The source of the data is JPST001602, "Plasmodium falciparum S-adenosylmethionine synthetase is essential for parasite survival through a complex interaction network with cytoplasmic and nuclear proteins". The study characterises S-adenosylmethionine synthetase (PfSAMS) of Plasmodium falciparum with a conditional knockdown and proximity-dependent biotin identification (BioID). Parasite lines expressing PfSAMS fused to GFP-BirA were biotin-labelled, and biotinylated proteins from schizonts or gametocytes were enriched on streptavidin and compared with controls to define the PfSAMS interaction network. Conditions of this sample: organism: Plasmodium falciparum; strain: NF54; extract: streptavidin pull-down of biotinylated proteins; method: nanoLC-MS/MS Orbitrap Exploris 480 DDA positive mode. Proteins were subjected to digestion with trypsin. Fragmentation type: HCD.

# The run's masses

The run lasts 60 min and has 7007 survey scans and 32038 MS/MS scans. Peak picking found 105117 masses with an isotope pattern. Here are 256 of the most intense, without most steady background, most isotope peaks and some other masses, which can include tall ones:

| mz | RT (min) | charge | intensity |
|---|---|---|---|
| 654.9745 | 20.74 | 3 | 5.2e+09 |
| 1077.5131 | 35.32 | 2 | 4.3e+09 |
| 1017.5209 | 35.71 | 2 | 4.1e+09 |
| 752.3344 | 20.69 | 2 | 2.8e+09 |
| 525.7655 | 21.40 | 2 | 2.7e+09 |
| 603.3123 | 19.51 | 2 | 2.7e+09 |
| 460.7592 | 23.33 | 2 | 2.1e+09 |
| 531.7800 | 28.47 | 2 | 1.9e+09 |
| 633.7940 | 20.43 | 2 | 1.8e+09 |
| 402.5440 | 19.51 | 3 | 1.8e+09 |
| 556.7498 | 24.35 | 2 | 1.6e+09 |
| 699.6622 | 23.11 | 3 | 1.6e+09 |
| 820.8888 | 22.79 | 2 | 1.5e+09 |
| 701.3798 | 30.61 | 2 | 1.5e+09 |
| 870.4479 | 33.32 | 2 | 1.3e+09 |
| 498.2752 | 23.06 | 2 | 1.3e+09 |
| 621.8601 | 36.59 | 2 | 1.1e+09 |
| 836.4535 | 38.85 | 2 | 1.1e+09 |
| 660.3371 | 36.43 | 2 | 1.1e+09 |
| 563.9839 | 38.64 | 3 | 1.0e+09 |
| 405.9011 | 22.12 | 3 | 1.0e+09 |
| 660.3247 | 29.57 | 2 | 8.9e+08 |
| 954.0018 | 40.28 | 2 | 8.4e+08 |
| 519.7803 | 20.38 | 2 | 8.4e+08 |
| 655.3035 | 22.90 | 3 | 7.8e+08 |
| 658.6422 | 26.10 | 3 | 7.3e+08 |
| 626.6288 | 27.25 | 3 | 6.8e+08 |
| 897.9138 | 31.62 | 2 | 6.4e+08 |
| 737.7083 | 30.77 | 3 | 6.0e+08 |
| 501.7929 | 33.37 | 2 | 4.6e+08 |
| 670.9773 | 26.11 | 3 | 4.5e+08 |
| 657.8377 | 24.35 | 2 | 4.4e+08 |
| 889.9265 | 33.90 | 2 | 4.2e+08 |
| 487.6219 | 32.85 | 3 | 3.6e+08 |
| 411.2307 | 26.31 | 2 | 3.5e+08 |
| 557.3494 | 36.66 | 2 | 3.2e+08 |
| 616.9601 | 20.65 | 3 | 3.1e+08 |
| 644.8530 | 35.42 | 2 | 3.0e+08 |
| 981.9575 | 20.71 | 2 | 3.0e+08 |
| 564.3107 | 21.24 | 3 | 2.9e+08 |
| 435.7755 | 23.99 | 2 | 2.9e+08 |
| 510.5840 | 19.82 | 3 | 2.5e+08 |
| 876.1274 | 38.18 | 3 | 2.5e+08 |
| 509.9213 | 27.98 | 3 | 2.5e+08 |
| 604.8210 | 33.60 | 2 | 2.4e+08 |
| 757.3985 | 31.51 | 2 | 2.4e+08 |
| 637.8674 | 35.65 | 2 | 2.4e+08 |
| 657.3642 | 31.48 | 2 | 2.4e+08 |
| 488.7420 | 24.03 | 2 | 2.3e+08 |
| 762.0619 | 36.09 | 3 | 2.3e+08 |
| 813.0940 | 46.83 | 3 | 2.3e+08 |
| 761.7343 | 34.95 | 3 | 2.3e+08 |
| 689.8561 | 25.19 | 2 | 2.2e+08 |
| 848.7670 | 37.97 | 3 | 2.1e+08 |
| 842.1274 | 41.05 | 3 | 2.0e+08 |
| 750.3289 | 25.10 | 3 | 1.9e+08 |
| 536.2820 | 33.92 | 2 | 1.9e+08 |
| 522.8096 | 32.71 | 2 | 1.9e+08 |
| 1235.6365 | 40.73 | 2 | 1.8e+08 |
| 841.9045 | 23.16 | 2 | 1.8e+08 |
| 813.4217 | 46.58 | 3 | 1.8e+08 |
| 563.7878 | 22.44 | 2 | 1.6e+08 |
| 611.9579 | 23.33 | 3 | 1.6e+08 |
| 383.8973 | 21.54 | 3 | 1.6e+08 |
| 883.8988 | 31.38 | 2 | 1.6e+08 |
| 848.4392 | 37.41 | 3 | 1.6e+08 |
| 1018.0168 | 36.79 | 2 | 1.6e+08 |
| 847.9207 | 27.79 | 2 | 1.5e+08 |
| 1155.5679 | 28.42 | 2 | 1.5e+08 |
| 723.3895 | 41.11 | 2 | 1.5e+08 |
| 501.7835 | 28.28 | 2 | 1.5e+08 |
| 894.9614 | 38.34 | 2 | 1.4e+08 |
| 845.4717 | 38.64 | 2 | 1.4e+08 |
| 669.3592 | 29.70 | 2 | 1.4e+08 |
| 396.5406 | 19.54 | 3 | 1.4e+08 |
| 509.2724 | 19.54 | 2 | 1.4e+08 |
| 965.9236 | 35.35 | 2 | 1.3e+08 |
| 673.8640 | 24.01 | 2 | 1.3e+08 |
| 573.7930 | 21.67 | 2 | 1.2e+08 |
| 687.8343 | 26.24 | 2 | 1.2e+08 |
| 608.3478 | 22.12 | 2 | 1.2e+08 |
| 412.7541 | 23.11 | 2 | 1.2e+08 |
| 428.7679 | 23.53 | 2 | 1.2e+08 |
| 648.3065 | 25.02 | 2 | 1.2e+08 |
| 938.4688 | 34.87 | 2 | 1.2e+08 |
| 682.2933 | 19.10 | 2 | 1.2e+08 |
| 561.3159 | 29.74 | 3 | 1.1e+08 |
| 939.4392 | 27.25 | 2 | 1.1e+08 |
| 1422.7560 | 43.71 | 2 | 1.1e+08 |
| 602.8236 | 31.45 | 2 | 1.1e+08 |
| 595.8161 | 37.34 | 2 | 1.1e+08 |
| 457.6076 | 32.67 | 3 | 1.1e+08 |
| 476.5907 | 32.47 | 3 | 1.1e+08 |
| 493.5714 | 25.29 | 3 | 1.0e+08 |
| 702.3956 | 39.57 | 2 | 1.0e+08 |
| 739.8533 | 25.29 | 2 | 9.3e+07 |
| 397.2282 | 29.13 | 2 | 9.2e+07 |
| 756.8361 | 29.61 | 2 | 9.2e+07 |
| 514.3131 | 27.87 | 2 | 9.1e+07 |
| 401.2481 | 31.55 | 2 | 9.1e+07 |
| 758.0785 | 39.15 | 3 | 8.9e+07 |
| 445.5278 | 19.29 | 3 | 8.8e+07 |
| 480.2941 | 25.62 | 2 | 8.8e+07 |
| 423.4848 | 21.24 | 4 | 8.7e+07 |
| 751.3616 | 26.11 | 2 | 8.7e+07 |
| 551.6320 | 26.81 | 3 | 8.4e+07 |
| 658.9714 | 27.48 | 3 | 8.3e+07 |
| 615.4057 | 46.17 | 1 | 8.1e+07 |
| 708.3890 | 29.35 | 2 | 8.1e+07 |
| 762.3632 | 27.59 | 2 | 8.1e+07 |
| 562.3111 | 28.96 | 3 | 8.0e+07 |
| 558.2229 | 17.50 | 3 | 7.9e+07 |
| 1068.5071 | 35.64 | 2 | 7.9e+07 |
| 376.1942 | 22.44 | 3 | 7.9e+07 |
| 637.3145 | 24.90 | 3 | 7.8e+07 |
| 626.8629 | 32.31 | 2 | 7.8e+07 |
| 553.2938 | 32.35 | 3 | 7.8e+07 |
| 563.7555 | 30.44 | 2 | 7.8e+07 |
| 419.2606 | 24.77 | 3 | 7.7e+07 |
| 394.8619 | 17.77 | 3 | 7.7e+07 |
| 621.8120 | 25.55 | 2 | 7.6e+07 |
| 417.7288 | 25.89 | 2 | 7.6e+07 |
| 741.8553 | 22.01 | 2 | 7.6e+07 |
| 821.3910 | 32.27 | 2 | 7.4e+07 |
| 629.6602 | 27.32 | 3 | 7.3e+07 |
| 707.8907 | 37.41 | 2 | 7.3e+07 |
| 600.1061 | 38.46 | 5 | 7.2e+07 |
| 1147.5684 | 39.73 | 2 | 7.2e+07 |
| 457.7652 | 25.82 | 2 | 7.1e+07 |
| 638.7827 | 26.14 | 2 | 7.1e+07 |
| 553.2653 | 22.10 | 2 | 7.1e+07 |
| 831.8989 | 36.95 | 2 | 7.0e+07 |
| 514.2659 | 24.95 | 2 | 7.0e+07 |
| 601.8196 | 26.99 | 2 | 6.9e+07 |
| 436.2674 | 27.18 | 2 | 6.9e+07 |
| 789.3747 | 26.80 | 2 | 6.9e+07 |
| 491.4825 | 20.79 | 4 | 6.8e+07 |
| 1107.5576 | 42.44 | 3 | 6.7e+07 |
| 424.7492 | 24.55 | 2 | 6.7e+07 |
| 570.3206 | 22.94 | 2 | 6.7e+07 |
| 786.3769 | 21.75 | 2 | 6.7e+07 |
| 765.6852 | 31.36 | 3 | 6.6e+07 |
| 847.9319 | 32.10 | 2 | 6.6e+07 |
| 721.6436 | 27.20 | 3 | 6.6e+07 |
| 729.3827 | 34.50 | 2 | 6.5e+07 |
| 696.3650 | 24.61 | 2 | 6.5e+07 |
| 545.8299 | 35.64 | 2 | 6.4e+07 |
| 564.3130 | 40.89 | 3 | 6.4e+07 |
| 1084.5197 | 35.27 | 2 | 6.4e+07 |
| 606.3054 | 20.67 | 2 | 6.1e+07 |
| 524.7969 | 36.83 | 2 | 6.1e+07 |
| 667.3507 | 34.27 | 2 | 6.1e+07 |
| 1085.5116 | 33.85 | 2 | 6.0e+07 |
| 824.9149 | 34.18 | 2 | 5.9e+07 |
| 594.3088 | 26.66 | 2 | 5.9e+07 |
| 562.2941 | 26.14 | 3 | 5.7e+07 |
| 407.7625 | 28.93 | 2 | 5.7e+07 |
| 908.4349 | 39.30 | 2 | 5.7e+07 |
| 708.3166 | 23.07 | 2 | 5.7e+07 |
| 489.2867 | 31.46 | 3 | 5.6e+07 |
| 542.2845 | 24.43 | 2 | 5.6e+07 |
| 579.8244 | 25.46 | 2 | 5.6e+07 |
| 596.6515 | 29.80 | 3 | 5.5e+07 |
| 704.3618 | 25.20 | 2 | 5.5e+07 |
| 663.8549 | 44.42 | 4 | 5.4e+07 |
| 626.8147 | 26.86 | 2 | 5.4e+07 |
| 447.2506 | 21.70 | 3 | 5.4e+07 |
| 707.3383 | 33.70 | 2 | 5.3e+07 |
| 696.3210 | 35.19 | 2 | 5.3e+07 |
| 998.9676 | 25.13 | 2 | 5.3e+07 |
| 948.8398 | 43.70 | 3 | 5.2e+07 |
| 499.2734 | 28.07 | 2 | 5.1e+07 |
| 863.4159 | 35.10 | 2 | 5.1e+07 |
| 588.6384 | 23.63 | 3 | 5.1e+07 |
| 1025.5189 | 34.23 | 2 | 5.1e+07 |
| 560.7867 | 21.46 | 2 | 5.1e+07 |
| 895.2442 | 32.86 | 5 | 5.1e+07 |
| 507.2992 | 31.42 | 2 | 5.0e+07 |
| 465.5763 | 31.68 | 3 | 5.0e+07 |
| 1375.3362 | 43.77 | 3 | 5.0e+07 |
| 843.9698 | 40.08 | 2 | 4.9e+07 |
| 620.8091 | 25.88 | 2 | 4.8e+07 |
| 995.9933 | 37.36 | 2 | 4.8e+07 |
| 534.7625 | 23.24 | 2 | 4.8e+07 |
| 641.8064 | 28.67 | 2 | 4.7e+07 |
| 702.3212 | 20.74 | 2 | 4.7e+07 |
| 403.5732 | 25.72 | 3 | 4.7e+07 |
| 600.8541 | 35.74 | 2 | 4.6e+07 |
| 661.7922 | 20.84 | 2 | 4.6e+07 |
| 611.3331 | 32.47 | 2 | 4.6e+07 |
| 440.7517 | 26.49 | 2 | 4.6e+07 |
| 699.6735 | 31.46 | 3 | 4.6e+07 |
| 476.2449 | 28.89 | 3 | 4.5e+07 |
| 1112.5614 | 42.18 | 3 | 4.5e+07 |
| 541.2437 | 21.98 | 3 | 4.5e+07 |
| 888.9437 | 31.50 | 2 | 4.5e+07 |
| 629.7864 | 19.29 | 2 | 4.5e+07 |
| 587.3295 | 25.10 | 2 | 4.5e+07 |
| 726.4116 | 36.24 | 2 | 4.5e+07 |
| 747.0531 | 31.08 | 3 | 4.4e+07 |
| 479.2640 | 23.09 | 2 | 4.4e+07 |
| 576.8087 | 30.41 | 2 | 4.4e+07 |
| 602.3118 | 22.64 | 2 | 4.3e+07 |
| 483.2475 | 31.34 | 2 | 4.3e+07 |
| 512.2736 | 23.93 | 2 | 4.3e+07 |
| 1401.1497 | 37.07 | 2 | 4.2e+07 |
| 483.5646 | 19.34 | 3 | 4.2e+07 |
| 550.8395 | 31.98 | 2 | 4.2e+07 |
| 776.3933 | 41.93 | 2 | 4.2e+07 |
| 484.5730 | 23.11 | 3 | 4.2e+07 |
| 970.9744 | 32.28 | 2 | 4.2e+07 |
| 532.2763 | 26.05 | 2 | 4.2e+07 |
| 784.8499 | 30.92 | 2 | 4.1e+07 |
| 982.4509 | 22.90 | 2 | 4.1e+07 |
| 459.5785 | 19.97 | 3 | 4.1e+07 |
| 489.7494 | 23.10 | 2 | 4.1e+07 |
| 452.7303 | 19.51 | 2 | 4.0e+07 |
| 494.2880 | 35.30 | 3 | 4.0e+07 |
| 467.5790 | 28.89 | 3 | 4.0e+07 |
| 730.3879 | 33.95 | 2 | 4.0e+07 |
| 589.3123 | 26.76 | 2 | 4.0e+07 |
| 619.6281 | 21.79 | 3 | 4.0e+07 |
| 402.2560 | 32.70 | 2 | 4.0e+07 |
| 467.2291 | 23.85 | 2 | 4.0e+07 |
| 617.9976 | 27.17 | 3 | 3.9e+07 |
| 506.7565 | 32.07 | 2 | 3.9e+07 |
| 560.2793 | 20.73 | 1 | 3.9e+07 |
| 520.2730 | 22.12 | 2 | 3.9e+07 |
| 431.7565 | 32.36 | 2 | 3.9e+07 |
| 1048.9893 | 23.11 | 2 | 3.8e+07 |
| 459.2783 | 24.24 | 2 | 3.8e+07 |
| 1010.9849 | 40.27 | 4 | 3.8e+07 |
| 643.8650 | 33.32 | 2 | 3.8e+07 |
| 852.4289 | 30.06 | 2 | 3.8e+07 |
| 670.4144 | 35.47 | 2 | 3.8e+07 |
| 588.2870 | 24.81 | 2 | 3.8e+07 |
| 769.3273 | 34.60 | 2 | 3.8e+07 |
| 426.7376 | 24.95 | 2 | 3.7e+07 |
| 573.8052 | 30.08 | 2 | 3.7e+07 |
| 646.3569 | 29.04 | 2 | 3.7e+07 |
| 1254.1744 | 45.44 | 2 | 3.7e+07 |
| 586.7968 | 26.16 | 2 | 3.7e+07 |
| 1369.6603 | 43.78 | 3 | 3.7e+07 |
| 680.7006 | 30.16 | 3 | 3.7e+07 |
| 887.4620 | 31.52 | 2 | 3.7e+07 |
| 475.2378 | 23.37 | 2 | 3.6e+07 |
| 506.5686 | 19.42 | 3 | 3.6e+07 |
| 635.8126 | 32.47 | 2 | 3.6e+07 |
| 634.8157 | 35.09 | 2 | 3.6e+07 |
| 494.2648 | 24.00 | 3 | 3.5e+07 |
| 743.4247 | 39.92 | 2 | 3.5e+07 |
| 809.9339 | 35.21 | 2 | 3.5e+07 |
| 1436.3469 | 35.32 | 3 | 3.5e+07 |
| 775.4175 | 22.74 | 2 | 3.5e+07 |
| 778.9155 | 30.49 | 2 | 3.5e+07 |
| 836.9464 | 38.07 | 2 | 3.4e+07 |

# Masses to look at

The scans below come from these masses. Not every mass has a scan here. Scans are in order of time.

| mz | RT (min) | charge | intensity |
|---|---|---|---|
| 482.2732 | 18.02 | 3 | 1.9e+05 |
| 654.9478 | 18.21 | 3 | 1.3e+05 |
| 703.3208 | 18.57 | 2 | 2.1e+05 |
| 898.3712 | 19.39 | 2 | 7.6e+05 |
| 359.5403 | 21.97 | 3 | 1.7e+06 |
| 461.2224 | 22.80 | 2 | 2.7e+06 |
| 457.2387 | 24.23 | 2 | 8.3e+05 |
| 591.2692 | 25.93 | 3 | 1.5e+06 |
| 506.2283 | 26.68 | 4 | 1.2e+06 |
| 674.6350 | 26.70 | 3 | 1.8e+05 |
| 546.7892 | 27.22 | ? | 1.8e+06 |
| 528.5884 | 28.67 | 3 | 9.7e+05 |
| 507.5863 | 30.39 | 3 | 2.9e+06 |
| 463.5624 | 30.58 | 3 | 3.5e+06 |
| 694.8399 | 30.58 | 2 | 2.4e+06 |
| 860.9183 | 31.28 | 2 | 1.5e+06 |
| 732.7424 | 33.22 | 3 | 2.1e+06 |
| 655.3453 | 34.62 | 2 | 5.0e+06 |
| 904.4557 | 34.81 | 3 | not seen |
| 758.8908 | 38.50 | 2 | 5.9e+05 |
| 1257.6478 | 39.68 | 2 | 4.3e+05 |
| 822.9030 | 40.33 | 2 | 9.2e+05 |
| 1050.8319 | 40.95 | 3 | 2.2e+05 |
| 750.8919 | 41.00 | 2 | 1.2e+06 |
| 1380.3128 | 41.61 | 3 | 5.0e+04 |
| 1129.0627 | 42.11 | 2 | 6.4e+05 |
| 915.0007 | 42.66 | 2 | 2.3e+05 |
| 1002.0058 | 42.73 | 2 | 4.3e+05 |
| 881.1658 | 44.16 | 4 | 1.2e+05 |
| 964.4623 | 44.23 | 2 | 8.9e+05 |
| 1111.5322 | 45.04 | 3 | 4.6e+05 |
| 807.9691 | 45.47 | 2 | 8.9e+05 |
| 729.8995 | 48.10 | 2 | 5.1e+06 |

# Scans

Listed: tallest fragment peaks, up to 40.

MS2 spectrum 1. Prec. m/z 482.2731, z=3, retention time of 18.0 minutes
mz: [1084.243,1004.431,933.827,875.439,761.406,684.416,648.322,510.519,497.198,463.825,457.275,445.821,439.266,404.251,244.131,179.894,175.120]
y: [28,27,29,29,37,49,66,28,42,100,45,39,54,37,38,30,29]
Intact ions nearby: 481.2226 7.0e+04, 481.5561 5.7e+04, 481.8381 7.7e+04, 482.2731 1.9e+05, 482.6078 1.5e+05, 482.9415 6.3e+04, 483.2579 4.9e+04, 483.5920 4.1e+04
Peak identities:
404.251: y3 +KEK
648.322: y5 +ED
761.406: y6 +I
875.439: y7 +N
457.275: b4
684.416: b6 +IN
439.266: b4-H2O
244.131: internal DK
Putative peptide: KINTINIEDKEK 0.90

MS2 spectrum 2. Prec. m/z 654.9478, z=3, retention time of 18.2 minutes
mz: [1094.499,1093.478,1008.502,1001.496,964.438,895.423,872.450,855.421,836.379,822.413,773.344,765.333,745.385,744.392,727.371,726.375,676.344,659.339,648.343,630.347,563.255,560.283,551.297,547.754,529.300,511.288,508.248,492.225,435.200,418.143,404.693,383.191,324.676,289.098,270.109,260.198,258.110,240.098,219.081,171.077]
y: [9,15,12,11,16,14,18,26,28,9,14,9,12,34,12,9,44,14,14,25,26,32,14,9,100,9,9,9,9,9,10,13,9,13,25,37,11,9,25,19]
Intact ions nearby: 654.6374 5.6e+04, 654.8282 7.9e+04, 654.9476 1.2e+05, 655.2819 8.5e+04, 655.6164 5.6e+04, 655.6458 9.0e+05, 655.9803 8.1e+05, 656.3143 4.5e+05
Peak identities:
551.297: y4
773.344: y13++
418.143: b4
219.081: a2
Putative peptide: DMGNPSNNQHAMN[+0.9840]NVYR 0.15 / DMGNPSNN[+0.9840]QHAMNNVYR 0.10 / DMGNPSN[+0.9840]NQHAMNNVYR 0.10
The peaks do not settle the modification site.

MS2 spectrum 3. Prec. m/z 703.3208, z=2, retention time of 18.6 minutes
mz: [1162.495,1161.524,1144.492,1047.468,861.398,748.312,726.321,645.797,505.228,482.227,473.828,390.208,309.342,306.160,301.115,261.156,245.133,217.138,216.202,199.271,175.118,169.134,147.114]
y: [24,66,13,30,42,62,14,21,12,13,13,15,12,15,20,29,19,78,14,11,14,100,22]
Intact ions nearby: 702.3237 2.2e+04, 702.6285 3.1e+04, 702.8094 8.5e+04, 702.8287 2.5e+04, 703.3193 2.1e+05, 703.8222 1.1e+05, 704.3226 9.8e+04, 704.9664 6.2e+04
Peak identities:
147.114: y1 +K
261.156: y2 +N
505.228: y4 +DE
748.312: y6 +NE
861.398: y7 +I
1047.468: y9 +GE
245.133: b2 +LM
1144.492: y10-NH3
217.138: a2
301.115: internal NGE
Putative peptide: LMNGEINEDENK 0.99

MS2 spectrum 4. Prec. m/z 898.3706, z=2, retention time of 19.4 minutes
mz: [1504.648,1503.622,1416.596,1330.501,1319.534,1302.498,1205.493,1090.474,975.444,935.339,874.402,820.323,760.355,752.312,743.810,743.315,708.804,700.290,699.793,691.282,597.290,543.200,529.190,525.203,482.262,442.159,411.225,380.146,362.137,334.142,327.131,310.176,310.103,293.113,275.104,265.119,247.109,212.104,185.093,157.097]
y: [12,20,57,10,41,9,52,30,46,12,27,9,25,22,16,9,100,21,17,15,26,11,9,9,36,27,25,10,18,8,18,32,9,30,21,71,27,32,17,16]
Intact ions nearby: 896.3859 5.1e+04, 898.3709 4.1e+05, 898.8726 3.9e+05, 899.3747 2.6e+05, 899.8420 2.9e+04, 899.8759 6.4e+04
Peak identities:
310.176: y2 +YK
411.225: y3 +T
482.262: y4 +A
597.290: y5 +D
760.355: y6 +Y
874.402: y7 +N
975.444: y8 +T
1090.474: y9 +D
1205.493: y10 +D
1319.534: y11 +N
1416.596: y12 +P
708.804: y12++
1503.622: y13 +S
752.312: y13++
293.113: b2 +EY
380.146: b3 +S
743.315: y6-NH3
1302.498: y11-NH3
699.793: y12-H2O++
700.290: y12-NH3++
743.810: y13-NH3++
275.104: b2-H2O
362.137: b3-H2O
265.119: a2
157.097: internal SP-CO
185.093: internal SP
212.104: internal PN
327.131: internal PND
442.159: internal PNDD
Putative peptide: EYSPNDDTNYDATYK 0.99

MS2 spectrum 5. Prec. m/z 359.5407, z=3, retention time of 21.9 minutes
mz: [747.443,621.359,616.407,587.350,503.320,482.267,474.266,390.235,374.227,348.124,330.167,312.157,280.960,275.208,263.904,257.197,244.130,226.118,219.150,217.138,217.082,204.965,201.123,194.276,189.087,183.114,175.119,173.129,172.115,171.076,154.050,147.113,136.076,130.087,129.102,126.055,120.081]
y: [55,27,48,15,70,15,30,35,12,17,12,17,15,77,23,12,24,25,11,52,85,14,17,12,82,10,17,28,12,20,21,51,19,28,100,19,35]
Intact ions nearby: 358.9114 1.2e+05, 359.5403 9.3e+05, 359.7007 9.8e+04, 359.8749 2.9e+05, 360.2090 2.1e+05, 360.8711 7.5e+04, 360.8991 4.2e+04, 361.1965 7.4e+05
Peak identities:
147.113: y1 +K
275.208: y2 +K
390.235: y3 +D
503.320: y4 +L
616.407: y5 +I
747.443: y6 +M
374.227: y6++
482.267: y8++ +SE
201.123: b2 +LS
330.167: b3 +E
129.102: y1-H2O
130.087: y1-NH3
257.197: y2-H2O
183.114: b2-H2O
312.157: b3-H2O
173.129: a2
189.087: internal SE-CO
217.082: internal SE
244.130: internal DK
348.124: internal SEM
Putative peptide: LSEMILDKK 0.99

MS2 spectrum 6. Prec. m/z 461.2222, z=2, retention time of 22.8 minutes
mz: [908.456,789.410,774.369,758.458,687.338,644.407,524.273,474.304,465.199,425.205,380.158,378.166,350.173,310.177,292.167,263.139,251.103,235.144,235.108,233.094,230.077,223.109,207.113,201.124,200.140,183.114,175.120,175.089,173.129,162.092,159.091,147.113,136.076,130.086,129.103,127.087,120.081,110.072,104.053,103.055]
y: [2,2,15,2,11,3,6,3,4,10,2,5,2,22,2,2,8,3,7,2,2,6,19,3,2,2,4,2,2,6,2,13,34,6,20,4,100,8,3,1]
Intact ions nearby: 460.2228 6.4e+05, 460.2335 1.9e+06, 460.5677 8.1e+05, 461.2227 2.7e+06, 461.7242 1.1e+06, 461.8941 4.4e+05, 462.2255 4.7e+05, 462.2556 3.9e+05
Peak identities:
147.113: y1 +K
310.177: y2 +Y
425.205: y3 +D
524.273: y4 +V
687.338: y5 +Y
774.369: y6 +S
235.108: b2 +FS
129.103: y1-H2O
130.086: y1-NH3
292.167: y2-H2O
380.158: b3-H2O
207.113: a2
223.109: internal SY-CO
233.094: internal SY-H2O
235.144: internal YV-CO
251.103: internal SY
263.139: internal YV
350.173: internal SYV
378.166: internal YVD
465.199: internal SYVD
120.081: Imm-F
136.076: Imm-Y
Putative peptide: FSYVDYK 0.99

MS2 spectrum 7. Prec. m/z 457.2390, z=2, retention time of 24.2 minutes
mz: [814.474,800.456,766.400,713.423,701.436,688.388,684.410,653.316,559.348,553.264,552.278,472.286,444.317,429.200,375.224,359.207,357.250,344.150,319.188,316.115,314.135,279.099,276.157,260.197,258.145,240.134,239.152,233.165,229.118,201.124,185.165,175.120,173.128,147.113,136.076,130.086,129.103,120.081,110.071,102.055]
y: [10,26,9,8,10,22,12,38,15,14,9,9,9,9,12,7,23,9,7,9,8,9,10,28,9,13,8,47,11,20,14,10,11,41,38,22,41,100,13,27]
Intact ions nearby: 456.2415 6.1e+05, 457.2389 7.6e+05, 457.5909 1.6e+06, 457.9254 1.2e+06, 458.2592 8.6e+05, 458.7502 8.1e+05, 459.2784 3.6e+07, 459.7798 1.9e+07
Peak identities:
147.113: y1 +K
276.157: y2 +E
375.224: y3 +V
653.316: y5 +YD
766.400: y6 +I
129.103: y1-H2O
130.086: y1-NH3
258.145: y2-H2O
233.165: a2
201.124: internal VE-CO
229.118: internal VE
279.099: internal YD
102.055: Imm-E
120.081: Imm-F
136.076: Imm-Y
Putative peptide: FIYDVEK 0.99

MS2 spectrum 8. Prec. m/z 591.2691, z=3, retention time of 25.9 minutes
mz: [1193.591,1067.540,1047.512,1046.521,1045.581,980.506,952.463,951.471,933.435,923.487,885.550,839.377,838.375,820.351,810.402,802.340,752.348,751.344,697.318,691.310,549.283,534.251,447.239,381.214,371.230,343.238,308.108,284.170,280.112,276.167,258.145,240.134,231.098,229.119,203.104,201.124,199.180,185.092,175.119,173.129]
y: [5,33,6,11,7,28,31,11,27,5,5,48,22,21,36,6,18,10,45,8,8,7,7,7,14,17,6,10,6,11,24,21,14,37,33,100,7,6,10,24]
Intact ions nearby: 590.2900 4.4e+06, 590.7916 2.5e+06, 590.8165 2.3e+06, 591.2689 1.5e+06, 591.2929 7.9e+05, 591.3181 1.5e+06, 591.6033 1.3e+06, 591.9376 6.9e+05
Peak identities:
284.170: y2 +HK
447.239: y3 +Y
691.310: y5 +ED
820.351: y6 +E
933.435: y7 +I
1046.521: y8 +I
1193.591: y9 +F
231.098: b2 +TE
839.377: b7
952.463: b8 +I
802.340: y6-H2O
203.104: a2
Putative peptide: TESTC[+57.0215]FIIEEDYHK 0.99

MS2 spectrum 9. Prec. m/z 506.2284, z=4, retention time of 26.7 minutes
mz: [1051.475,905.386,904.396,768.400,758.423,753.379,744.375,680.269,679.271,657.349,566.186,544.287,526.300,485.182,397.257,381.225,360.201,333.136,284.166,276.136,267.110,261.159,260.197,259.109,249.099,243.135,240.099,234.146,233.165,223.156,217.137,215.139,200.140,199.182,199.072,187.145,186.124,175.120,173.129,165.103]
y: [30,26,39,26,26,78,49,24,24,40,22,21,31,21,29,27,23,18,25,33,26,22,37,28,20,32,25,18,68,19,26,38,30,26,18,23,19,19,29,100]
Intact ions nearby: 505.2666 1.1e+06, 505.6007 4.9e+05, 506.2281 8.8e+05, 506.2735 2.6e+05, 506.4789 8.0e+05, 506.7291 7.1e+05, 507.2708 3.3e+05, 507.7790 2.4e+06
Peak identities:
260.197: y2 +IK
397.257: y3 +H
526.300: y4 +E
657.349: y5 +M
744.375: y6 +S
904.396: y7 +C[+57.0215]
1051.475: y8 +F
276.136: b2 +FQ
259.109: b2-NH3
485.182: internal SMEH
Putative peptide: FQQDDSHIFC[+57.0215]SMEHIK 0.99

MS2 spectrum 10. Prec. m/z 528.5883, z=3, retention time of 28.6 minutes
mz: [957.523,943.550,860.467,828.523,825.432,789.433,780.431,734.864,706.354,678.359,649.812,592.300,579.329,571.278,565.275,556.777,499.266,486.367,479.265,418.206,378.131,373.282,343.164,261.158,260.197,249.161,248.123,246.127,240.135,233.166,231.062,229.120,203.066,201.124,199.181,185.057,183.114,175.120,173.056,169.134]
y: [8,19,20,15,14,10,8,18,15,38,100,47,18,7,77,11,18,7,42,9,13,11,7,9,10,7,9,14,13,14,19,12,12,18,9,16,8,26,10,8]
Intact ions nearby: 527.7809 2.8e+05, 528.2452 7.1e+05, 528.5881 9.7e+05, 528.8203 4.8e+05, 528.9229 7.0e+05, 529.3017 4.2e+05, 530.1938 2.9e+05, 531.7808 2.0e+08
Peak identities:
175.120: y1 +R
579.329: y4 +YLQ
499.266: y7++ +RFD
556.777: y8++ +D
592.300: y9++ +A
649.812: y10++ +D
706.354: y11++ +L
734.864: y12++ +G
173.056: b2 +N[+0.9840]G
Putative peptide: N[+0.9840]GLDADRFDYLQR 0.99

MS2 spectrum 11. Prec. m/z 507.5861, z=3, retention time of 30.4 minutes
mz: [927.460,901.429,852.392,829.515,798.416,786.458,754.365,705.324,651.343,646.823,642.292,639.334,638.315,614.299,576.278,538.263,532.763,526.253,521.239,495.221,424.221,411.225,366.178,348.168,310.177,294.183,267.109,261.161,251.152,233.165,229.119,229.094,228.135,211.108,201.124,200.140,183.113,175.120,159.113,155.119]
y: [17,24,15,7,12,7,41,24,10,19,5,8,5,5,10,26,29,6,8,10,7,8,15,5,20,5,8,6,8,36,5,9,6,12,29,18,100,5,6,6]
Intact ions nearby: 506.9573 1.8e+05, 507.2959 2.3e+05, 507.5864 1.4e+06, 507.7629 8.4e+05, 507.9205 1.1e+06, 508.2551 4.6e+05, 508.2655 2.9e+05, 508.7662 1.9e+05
Peak identities:
310.177: y2 +YK
424.221: y3 +N
538.263: y4 +N
651.343: y5 +I
798.416: y6 +F
927.460: y7 +E
532.763: y8++ +H
646.823: y10++ +DL
229.119: b2 +EV
521.239: y4-NH3
211.108: b2-H2O
576.278: b5-H2O
705.324: b6-H2O
852.392: b7-H2O
201.124: a2
200.140: internal IN-CO
228.135: internal IN
229.094: internal NN
251.152: internal LH
267.109: internal HE
366.178: internal DLH
495.221: internal DLHE
Putative peptide: EVDLHEFINNYK 0.99
Likely interfering peptide: LFDLDTYK, 2+, precursor 507.76. Ions: b2 261.161, y3 411.225, y4 526.253, y5 639.334, y6 754.365, y7 901.429

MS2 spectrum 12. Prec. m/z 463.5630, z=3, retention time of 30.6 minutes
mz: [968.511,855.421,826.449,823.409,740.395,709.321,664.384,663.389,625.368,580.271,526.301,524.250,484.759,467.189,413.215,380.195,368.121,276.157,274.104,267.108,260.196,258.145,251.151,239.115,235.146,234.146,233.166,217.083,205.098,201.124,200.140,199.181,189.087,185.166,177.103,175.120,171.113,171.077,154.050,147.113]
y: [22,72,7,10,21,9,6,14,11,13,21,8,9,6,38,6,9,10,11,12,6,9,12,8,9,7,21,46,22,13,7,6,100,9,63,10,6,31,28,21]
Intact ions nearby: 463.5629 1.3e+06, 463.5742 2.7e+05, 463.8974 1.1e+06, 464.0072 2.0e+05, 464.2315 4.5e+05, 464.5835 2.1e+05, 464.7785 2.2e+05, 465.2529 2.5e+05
Peak identities:
147.113: y1 +K
276.157: y2 +E
413.215: y3 +H
526.301: y4 +L
625.368: y5 +V
740.395: y6 +D
855.421: y7 +D
968.511: y8 +I
484.759: y8++
217.083: b2 +SE
274.104: b3 +G
258.145: y2-H2O
189.087: a2
177.103: internal GF-CO
205.098: internal GF
239.115: internal HE-CO
251.151: internal LH
267.108: internal HE
380.195: internal LHE
Putative peptide: SEGFIDDVLHEK 0.99

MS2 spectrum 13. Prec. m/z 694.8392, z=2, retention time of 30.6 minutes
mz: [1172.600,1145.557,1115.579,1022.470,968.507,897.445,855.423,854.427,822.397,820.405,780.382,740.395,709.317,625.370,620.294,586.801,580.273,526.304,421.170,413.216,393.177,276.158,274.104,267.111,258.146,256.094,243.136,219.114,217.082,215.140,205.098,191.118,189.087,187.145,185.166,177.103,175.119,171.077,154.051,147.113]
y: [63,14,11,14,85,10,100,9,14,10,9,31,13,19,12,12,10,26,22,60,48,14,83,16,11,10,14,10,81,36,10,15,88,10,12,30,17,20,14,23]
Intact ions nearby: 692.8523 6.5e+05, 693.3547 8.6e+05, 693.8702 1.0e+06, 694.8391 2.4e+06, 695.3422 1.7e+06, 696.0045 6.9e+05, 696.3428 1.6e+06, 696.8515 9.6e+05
The same neutral mass as scan 12, at another charge and at about the same time. The peaks in common include that scan's y1, y2, y3, y4, y5, y6, y7 and y8.
Peak identities:
147.113: y1 +K
276.158: y2 +E
413.216: y3 +H
526.304: y4 +L
625.370: y5 +V
740.395: y6 +D
855.423: y7 +D
968.507: y8 +I
1115.579: y9 +F
1172.600: y10 +G
586.801: y10++
217.082: b2 +SE
274.104: b3 +G
421.170: b4 +F
258.146: y2-H2O
256.094: b3-H2O
189.087: a2
393.177: a4
177.103: internal GF-CO
205.098: internal GF
267.111: internal HE
Putative peptide: SEGFIDDVLHEK 0.99

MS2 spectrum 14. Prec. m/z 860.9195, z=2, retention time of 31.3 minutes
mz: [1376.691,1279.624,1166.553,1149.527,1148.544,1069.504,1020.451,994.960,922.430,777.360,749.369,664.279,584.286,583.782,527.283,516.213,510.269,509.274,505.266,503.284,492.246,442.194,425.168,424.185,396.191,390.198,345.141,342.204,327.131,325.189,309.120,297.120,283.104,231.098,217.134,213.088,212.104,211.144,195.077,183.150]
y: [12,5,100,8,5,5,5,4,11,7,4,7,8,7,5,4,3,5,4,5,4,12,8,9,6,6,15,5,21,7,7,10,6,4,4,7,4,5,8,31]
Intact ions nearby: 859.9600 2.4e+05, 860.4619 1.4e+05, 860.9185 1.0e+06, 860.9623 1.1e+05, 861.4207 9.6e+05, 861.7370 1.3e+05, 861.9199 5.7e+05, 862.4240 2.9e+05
Peak identities:
390.198: y3 +NEK
503.284: y4 +I
922.430: y8
1069.504: y9 +F
1166.553: y10 +P
583.782: y10++
1376.691: y12 +PI
231.098: b2 +ET
345.141: b3 +N
442.194: b4 +P
1148.544: y10-H2O
1149.527: y10-NH3
213.088: b2-H2O
327.131: b3-H2O
424.185: b4-H2O
425.168: b4-NH3
183.150: internal PI-CO
211.144: internal PI
212.104: internal NP
325.189: internal NPI
664.279: internal PFSSNM
584.286: y10++ iso1
Putative peptide: ETNPIPFSSNMINEK 0.99

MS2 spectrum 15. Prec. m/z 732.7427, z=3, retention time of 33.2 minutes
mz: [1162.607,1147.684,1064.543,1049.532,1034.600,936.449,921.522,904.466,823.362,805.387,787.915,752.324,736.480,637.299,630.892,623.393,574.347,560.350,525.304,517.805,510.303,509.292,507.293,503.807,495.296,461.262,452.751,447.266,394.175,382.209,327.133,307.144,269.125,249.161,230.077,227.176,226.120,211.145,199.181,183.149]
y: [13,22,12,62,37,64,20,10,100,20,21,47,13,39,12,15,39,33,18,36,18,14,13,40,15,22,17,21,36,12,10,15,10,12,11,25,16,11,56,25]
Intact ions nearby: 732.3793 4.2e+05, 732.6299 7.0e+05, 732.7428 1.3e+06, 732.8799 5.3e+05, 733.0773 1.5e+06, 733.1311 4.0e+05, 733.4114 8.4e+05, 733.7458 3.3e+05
Peak identities:
307.144: y2 +C[+57.0215]K
394.175: y3 +S
637.299: y6 +GSV
752.324: y7 +D
823.362: y8 +A
936.449: y9 +I
1049.532: y10 +L
1162.607: y11 +I
211.145: b2 +LP
525.304: b5 +QSV
921.522: b9
461.262: b9++
1034.600: b10 +I
517.805: b10++
1147.684: b11 +I
574.347: b11++
630.892: b12++ +L
507.293: b5-H2O
452.751: b9-NH3++
509.292: b10-NH3++
183.149: a2
199.181: internal II-CO
226.120: internal PQ
227.176: internal II
269.125: internal PGN
382.209: internal PGNI
495.296: internal PGNII
Putative peptide: LPQSVKPGNIILIADGSVSC[+57.0215]K 0.99

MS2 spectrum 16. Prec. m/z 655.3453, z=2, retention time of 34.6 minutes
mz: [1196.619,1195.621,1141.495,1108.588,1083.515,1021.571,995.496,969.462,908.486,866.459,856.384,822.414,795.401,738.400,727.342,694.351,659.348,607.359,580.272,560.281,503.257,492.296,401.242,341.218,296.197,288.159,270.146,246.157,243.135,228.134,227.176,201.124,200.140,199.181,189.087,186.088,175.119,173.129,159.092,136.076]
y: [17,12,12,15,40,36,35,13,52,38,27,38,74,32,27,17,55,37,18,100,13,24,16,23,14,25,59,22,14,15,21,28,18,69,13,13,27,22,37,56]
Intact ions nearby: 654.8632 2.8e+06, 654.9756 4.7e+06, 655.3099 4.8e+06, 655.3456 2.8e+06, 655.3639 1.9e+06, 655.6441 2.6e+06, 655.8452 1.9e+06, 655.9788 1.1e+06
Peak identities:
580.272: y5
727.342: y6 +F
856.384: y7 +E
969.462: y8 +I
1083.515: y9 +N
227.176: b2 +II
341.218: b3 +N
199.181: a2
Putative peptide: IINIEFGNFDK 0.99
Likely interfering peptide: LSLEQMGVLYR, 2+, precursor 654.86. Ions: y1 175.119, b2 201.124, y5 607.359, y6 738.400, y7 866.459, y8 995.496, y9 1108.588, y10 1195.621

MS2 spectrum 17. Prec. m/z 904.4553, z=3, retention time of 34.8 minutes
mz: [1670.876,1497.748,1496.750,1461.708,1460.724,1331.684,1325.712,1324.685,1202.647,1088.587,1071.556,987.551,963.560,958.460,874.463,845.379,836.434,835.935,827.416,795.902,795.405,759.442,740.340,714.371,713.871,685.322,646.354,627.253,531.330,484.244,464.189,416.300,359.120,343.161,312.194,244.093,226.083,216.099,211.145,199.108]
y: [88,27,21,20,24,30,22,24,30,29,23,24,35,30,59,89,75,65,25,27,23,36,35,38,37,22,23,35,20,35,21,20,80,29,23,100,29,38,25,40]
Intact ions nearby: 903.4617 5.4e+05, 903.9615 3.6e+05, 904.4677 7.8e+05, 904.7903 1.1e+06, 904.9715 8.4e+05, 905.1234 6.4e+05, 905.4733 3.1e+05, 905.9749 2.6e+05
Peak identities:
416.300: y3 +IKR
531.330: y4 +D
646.354: y5 +D
759.442: y6 +I
874.463: y7 +D
987.551: y8 +I
1088.587: y9 +T
1202.647: y10 +N
1331.684: y11 +E
1460.724: y12 +E
1670.876: y14 +PL
835.935: y14++
244.093: b2 +NE
359.120: b3 +D
685.322: b6 +LNV
827.416: y14-NH3++
226.083: b2-H2O
216.099: a2
211.145: internal LP
343.161: internal DLN
836.434: y14++ iso1
Putative peptide: NEDLNVENLPLEENTIDIDDIKR 0.99

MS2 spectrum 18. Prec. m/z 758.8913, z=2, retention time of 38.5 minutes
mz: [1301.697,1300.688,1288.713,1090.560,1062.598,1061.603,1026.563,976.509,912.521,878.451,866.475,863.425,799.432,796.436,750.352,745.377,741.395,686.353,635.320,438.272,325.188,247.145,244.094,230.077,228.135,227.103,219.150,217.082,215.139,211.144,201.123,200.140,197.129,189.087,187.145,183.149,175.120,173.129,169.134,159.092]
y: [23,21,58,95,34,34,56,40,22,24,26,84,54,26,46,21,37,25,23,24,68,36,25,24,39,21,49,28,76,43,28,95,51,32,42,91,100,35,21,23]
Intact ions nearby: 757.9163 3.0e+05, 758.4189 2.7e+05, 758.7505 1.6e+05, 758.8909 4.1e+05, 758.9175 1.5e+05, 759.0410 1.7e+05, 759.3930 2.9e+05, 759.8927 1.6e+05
Peak identities:
175.120: y1 +R
635.320: y5
750.352: y6 +D
863.425: y7 +I
976.509: y8 +I
1090.560: y9 +N
1300.688: y11 +PI
217.082: b2 +SE
686.353: y6-CH4SO
799.432: y7-CH4SO
912.521: y8-CH4SO
1026.563: y9-CH4SO
189.087: a2
325.188: internal PIN
438.272: internal PINI
1301.697: y11 iso1
Putative peptide: SEPINIIDALEM[+15.9949]R 0.99

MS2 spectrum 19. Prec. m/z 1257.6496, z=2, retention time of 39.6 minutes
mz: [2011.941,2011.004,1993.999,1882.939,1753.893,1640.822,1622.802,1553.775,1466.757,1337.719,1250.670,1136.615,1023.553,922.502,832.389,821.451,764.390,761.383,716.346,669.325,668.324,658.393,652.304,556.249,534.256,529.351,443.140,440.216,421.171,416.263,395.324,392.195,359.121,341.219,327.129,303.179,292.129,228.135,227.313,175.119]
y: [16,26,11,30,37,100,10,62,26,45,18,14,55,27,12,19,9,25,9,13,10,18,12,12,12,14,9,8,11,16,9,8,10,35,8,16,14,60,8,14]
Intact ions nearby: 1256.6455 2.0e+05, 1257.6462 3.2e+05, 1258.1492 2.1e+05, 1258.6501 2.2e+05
Peak identities:
175.119: y1 +R
303.179: y2 +Q
416.263: y3 +I
529.351: y4 +I
658.393: y5 +E
821.451: y6 +Y
922.502: y7 +T
1023.553: y8 +T
1136.615: y9 +I
1250.670: y10 +N
1337.719: y11 +S
1466.757: y12 +E
1553.775: y13 +S
1640.822: y14 +S
1753.893: y15 +L
1882.939: y16 +E
2011.004: y17 +Q
228.135: b2 +LN
341.219: b3 +I
761.383: b6 +YQE
1622.802: y14-H2O
1993.999: y17-NH3
292.129: internal YQ
421.171: internal YQE
534.256: internal IYQE
Putative peptide: LNIYQELSSESNITTYEIIQR 0.99

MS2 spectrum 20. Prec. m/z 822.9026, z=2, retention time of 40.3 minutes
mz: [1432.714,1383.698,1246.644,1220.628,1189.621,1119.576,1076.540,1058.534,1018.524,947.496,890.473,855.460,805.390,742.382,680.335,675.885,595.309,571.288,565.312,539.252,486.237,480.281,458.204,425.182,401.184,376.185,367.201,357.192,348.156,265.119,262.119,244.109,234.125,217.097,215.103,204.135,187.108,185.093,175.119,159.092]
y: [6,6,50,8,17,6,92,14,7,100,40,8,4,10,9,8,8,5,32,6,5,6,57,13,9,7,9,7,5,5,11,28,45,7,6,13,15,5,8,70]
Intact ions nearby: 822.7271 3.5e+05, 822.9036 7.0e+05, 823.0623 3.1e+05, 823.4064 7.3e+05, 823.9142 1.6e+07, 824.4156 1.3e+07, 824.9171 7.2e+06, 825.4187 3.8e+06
Peak identities:
204.135: y2 +GK
367.201: y3 +Y
480.281: y4 +I
595.309: y5 +D
742.382: y6 +F
855.460: y7 +I
1018.524: y8 +Y
1119.576: y9 +T
1220.628: y10 +T
1383.698: y11 +Y
262.119: b2 +NF
425.182: b3 +Y
187.108: y2-NH3
244.109: b2-H2O
234.125: a2
376.185: internal IFD
539.252: internal YIFD
Putative peptide: NFYTTYIFDIYGK 0.99

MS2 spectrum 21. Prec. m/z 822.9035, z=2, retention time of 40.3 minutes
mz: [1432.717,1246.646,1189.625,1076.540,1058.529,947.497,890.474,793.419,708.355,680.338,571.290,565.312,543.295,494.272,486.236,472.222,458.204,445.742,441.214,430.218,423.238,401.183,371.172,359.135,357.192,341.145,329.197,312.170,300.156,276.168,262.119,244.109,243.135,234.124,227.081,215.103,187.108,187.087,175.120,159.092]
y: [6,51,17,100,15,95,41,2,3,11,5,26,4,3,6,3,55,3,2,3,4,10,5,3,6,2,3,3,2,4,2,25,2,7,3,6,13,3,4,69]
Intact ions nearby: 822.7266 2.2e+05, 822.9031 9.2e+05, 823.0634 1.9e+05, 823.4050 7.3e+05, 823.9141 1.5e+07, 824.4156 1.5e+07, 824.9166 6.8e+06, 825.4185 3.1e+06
Peak identities:
262.119: b2 +NF
187.108: y2-NH3
244.109: b2-H2O
234.124: a2
Putative peptide: NFYTTYIFDIYGK 0.60

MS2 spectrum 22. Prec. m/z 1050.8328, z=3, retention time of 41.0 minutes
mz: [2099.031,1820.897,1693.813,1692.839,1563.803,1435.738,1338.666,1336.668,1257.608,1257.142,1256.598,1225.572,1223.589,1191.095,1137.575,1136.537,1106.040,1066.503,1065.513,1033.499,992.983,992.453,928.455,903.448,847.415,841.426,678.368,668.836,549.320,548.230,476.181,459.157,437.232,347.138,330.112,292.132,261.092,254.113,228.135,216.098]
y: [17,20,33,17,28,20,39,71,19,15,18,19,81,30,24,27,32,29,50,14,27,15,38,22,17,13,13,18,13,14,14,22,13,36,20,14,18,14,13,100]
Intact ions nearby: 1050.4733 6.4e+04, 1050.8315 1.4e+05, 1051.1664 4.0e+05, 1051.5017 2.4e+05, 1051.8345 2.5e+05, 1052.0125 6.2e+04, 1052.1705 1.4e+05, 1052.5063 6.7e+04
Peak identities:
549.320: y4
678.368: y5 +E
841.426: y6 +Y
928.455: y7 +S
1065.513: y8 +H
1136.537: y9 +A
1223.589: y10 +S
1336.668: y11 +I
668.836: y11++
1435.738: y12 +V
1563.803: y13 +Q
1692.839: y14 +E
1820.897: y15 +Q
1106.040: y18++ +INY
1191.095: y20++ +GI
216.098: b2 +TN
347.138: b3 +M
476.181: b4 +E
330.112: b3-NH3
459.157: b4-NH3
228.135: internal IN
261.092: internal ME
292.132: internal YQ
Putative peptide: TNMEYMGIINYQEQVISAHSYELFNR 0.99

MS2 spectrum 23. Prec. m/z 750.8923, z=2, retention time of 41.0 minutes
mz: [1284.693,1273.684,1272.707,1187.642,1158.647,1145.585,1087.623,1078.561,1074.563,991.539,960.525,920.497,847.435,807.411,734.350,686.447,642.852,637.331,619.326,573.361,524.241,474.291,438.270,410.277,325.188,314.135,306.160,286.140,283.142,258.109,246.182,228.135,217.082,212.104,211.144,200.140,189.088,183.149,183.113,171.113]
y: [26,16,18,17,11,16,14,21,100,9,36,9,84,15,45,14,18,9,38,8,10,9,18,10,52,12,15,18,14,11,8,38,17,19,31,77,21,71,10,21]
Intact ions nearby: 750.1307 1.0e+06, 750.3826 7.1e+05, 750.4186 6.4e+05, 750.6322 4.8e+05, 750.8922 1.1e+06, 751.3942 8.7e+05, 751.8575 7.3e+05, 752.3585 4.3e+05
Compared with scan 18, this peptide measures about 16.00 Da lighter. The peaks in common include that scan's b2. Shifted by that mass: scan 18's y5 to 619.326, y6 to 734.350, y7 to 847.435, y8 to 960.525, y9 to 1074.563.
Peak identities:
306.160: y2 +MR
619.326: y5 +ALE
734.350: y6 +D
847.435: y7 +I
960.525: y8 +I
1074.563: y9 +N
1187.642: y10 +I
1284.693: y11 +P
642.852: y11++
217.082: b2 +SE
314.135: b3 +P
524.241: b5-NH3
189.088: a2
286.140: a3
183.149: internal PI-CO
200.140: internal IN-CO
211.144: internal PI
228.135: internal IN
325.188: internal PIN
438.270: internal PINI
Putative peptide: SEPINIIDALEMR 0.99

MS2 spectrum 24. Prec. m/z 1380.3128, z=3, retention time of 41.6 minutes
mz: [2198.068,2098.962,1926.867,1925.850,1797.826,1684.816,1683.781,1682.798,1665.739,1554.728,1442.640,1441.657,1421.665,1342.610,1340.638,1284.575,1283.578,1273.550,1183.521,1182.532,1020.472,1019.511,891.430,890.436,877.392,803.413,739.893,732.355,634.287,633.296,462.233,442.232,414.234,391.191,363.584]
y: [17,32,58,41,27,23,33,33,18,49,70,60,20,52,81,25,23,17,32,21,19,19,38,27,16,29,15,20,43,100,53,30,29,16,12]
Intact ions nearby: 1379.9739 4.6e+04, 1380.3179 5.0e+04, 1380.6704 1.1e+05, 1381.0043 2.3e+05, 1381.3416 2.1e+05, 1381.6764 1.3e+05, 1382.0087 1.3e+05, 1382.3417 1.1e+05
Peak identities: none
Putative peptide: not identified

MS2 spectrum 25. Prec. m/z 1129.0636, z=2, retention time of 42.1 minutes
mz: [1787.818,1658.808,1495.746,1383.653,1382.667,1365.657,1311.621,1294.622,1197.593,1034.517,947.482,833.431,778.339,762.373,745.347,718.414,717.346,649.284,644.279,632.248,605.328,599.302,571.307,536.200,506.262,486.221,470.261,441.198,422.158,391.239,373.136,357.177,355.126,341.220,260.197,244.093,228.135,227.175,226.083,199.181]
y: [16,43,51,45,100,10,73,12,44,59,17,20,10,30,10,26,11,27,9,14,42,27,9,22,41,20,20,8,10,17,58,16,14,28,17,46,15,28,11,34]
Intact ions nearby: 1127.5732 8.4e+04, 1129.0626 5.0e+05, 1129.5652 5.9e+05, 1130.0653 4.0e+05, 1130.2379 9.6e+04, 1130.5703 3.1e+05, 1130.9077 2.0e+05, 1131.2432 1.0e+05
Peak identities:
260.197: y2 +IK
391.239: y3 +M
506.262: y4 +D
605.328: y5 +V
718.414: y6 +I
833.431: y7 +D
947.482: y8 +N
1034.517: y9 +S
1197.593: y10 +Y
1311.621: y11 +N
1382.667: y12 +A
1495.746: y13 +L
1658.808: y14 +Y
227.175: b2 +II
341.220: b3 +N
470.261: b4 +E
599.302: b5 +E
762.373: b6 +Y
745.347: b6-NH3
199.181: a2
571.307: a5
226.083: internal NE-H2O
228.135: internal IN
244.093: internal NE
355.126: internal NEE-H2O
357.177: internal INE
373.136: internal NEE
422.158: internal EEY
486.221: internal INEE
536.200: internal NEEY
Putative peptide: IINEEYLANYSNDIVDMIK 0.99

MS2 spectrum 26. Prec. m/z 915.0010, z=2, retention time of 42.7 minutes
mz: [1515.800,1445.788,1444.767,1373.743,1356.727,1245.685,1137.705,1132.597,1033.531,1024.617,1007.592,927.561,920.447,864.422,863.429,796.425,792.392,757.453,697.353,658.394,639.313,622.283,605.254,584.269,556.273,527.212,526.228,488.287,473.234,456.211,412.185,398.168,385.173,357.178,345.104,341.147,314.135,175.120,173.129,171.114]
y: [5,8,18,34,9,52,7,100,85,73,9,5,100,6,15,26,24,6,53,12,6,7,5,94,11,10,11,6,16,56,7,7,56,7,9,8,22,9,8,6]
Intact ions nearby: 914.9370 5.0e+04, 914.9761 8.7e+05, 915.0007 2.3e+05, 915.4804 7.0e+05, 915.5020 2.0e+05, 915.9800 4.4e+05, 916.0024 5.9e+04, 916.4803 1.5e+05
Peak identities:
488.287: y4
658.394: y6 +GL
757.453: y7 +V
927.561: y9 +GL
1024.617: y10 +P
1137.705: y11 +L
1007.592: y10-NH3
412.185: b5-H2O
527.212: b6-H2O
173.129: a2
Putative peptide: SLDGGDFLPGLVGLNNLK 0.90

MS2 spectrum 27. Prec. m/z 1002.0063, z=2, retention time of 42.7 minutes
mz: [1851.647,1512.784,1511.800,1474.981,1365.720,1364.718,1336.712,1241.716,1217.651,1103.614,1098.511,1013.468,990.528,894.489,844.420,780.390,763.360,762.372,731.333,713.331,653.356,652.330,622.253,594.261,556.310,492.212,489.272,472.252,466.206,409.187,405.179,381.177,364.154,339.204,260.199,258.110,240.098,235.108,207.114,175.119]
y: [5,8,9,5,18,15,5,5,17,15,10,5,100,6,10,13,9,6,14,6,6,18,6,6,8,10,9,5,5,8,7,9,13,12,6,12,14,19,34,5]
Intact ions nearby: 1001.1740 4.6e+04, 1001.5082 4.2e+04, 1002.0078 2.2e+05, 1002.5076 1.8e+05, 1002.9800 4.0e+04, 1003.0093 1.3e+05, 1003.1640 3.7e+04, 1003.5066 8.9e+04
Peak identities:
260.199: y2 +LK
489.272: y4 +ND
652.330: y5 +Y
780.390: y6 +Q
990.528: y8 +PI
1103.614: y9 +I
1217.651: y10 +N
1364.718: y11 +F
1511.800: y12 +F
235.108: b2 +SF
364.154: b3 +E
492.212: b4 +Q
1013.468: b8
762.372: y6-H2O
763.360: y6-NH3
622.253: b5-NH3
207.114: a2
240.098: internal EQ-H2O
258.110: internal EQ
339.204: internal PIQ
405.179: internal FEQ
409.187: internal FFN
731.333: internal PIQYND
1365.720: y11 iso1
Putative peptide: SFEQFFNIPIQYNDLK 0.99

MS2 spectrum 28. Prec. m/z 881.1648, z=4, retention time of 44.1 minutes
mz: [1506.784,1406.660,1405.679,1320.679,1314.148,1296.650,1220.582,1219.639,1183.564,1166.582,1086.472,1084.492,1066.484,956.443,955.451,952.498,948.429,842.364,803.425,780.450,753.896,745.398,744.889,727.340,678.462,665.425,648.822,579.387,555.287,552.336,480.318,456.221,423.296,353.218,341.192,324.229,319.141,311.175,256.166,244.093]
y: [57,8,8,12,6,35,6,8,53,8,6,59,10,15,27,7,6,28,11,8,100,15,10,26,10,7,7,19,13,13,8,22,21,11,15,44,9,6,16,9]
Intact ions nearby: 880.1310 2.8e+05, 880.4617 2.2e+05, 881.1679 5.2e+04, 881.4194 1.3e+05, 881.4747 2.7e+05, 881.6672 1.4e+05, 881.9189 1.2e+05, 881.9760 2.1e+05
Peak identities: none
Putative peptide: no confident match

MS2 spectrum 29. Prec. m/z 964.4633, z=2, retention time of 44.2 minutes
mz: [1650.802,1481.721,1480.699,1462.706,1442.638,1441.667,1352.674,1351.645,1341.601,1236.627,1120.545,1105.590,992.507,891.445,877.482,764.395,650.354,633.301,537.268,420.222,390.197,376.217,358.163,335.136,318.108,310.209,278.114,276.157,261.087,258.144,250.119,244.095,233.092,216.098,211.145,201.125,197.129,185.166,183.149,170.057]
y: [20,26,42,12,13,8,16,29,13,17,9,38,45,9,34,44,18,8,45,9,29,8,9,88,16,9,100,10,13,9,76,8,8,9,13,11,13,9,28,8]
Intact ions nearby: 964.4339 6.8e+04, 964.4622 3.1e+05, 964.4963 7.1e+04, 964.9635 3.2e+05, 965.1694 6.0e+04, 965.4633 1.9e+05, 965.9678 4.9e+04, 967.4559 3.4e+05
Peak identities:
276.157: y2 +EK
390.197: y3 +N
537.268: y4 +F
650.354: y5 +I
764.395: y6 +N
877.482: y7 +I
992.507: y8 +D
1105.590: y9 +L
1236.627: y10 +M
1351.645: y11 +D
1480.699: y12 +E
1650.802: y14 +GI
278.114: b2 +NY
335.136: b3 +G
258.144: y2-H2O
1462.706: y12-H2O
261.087: b2-NH3
318.108: b3-NH3
250.119: a2
216.098: internal NE-CO
244.095: internal NE
358.163: internal IED
Putative peptide: NYGIEDMLDINIFNEK 0.99

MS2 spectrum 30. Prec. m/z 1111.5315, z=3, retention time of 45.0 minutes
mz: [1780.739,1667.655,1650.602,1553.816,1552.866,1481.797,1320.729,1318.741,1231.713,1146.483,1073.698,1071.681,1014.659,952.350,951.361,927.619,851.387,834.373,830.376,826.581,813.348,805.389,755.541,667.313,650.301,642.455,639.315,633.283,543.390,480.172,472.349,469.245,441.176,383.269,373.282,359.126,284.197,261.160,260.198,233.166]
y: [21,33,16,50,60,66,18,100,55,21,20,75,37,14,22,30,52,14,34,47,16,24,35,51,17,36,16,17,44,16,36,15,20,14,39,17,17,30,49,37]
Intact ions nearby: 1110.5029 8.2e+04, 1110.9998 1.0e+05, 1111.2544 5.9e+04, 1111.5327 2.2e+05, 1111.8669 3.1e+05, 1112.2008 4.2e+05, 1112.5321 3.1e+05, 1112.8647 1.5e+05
Peak identities:
260.198: y2 +LK
373.282: y3 +I
472.349: y4 +V
543.390: y5 +A
642.455: y6 +V
755.541: y7 +L
826.581: y8 +A
927.619: y9 +T
1014.659: y10 +S
1071.681: y11 +G
1231.713: y12 +C[+57.0215]
1318.741: y13 +S
1481.797: y14 +Y
1552.866: y15 +A
261.160: b2 +LF
667.313: b5 +ENY
830.376: b6 +Y
1146.483: b9 +SND
1667.655: b13
1780.739: b14 +I
813.348: b6-NH3
1650.602: b13-NH3
233.166: a2
639.315: a5
284.197: internal ALV
383.269: internal LVAV
441.176: internal NYY
480.172: internal YSND
Putative peptide: LFENYYSNDYEDNIAYSC[+57.0215]GSTALVAVILK 0.99

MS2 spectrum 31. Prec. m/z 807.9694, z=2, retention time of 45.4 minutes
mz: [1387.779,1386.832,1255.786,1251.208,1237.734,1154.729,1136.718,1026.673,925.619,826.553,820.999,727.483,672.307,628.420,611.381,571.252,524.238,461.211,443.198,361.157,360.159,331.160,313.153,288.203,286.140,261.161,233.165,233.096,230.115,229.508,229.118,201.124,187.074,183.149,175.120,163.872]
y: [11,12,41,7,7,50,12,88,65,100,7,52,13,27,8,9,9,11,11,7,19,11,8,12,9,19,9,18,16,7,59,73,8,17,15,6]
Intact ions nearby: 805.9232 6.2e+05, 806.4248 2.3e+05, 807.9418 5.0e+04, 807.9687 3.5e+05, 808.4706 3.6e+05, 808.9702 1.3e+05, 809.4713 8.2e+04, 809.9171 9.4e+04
Peak identities:
175.120: y1 +R
288.203: y2 +L
628.420: y5 +NLI
727.483: y6 +V
826.553: y7 +V
925.619: y8 +V
1026.673: y9 +T
1154.729: y10 +Q
1255.786: y11 +T
1386.832: y12 +M
229.118: b2 +DI
360.159: b3 +M
461.211: b4 +T
611.381: y5-NH3
1136.718: y10-H2O
443.198: b4-H2O
571.252: b5-H2O
672.307: b6-H2O
201.124: a2
230.115: internal TQ
233.096: internal MT
313.153: internal TQT-H2O
331.160: internal TQT
361.157: internal MTQ
Putative peptide: DIMTQTVVVNLILR 0.99

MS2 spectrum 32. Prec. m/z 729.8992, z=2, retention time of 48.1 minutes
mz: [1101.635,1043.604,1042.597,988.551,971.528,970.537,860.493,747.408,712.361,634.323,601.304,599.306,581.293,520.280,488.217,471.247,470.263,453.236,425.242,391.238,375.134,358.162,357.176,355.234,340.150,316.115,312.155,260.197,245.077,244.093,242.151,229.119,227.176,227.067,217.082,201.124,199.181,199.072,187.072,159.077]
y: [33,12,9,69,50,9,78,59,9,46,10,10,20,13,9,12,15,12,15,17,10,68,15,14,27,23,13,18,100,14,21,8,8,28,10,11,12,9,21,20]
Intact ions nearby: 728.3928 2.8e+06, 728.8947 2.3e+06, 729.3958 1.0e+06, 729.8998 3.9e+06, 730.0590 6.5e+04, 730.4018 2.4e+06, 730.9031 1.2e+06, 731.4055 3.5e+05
Peak identities:
260.197: y2 +LK
391.238: y3 +M
520.280: y4 +E
634.323: y5 +N
747.408: y6 +L
860.493: y7 +L
988.551: y8 +Q
1101.635: y9 +L
245.077: b2 +ED
358.162: b3 +L
471.247: b4 +L
599.306: b5 +Q
970.537: y8-H2O
971.528: y8-NH3
227.067: b2-H2O
340.150: b3-H2O
453.236: b4-H2O
581.293: b5-H2O
217.082: a2
199.181: internal LL-CO
201.124: internal DL-CO
227.176: internal LL
229.119: internal DL
242.151: internal LQ
244.093: internal NE
355.234: internal LLQ
357.176: internal LNE
375.134: internal NEM
470.263: internal DLLQ
488.217: internal LNEM
Putative peptide: EDLLQLLNEMLK 0.99

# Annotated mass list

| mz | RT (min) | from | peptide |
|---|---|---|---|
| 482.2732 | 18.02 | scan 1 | KINTINIEDKEK |
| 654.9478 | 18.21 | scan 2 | DMGNPSNNQHAMN[+0.9840]NVYR (only a guess) |
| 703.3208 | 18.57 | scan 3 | LMNGEINEDENK |
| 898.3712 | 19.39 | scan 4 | EYSPNDDTNYDATYK |
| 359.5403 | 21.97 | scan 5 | LSEMILDKK |
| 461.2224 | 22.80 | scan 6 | FSYVDYK |
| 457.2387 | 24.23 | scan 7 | FIYDVEK |
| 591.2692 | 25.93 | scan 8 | TESTC[+57.0215]FIIEEDYHK |
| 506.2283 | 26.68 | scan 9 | FQQDDSHIFC[+57.0215]SMEHIK |
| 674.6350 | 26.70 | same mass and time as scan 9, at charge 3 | FQQDDSHIFC[+57.0215]SMEHIK |
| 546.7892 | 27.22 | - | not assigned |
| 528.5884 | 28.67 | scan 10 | N[+0.9840]GLDADRFDYLQR |
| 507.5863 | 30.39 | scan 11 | EVDLHEFINNYK |
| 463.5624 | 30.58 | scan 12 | SEGFIDDVLHEK |
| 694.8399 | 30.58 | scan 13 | SEGFIDDVLHEK |
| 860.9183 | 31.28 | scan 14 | ETNPIPFSSNMINEK |
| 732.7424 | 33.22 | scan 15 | LPQSVKPGNIILIADGSVSC[+57.0215]K |
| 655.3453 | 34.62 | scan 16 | IINIEFGNFDK |
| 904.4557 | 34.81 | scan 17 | NEDLNVENLPLEENTIDIDDIKR |
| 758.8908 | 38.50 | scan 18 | SEPINIIDALEM[+15.9949]R |
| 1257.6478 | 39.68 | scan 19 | LNIYQELSSESNITTYEIIQR |
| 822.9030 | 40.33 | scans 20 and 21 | NFYTTYIFDIYGK |
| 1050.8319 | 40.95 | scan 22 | TNMEYMGIINYQEQVISAHSYELFNR |
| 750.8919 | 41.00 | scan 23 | SEPINIIDALEMR |
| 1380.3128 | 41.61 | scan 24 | not assigned |
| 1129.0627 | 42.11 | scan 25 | IINEEYLANYSNDIVDMIK |
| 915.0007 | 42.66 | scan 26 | SLDGGDFLPGLVGLNNLK |
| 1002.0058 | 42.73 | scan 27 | SFEQFFNIPIQYNDLK |
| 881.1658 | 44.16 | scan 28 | not assigned |
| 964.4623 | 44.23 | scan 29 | NYGIEDMLDINIFNEK |
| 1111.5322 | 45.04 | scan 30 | LFENYYSNDYEDNIAYSC[+57.0215]GSTALVAVILK |
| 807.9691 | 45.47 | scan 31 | DIMTQTVVVNLILR |
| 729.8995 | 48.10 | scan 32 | EDLLQLLNEMLK |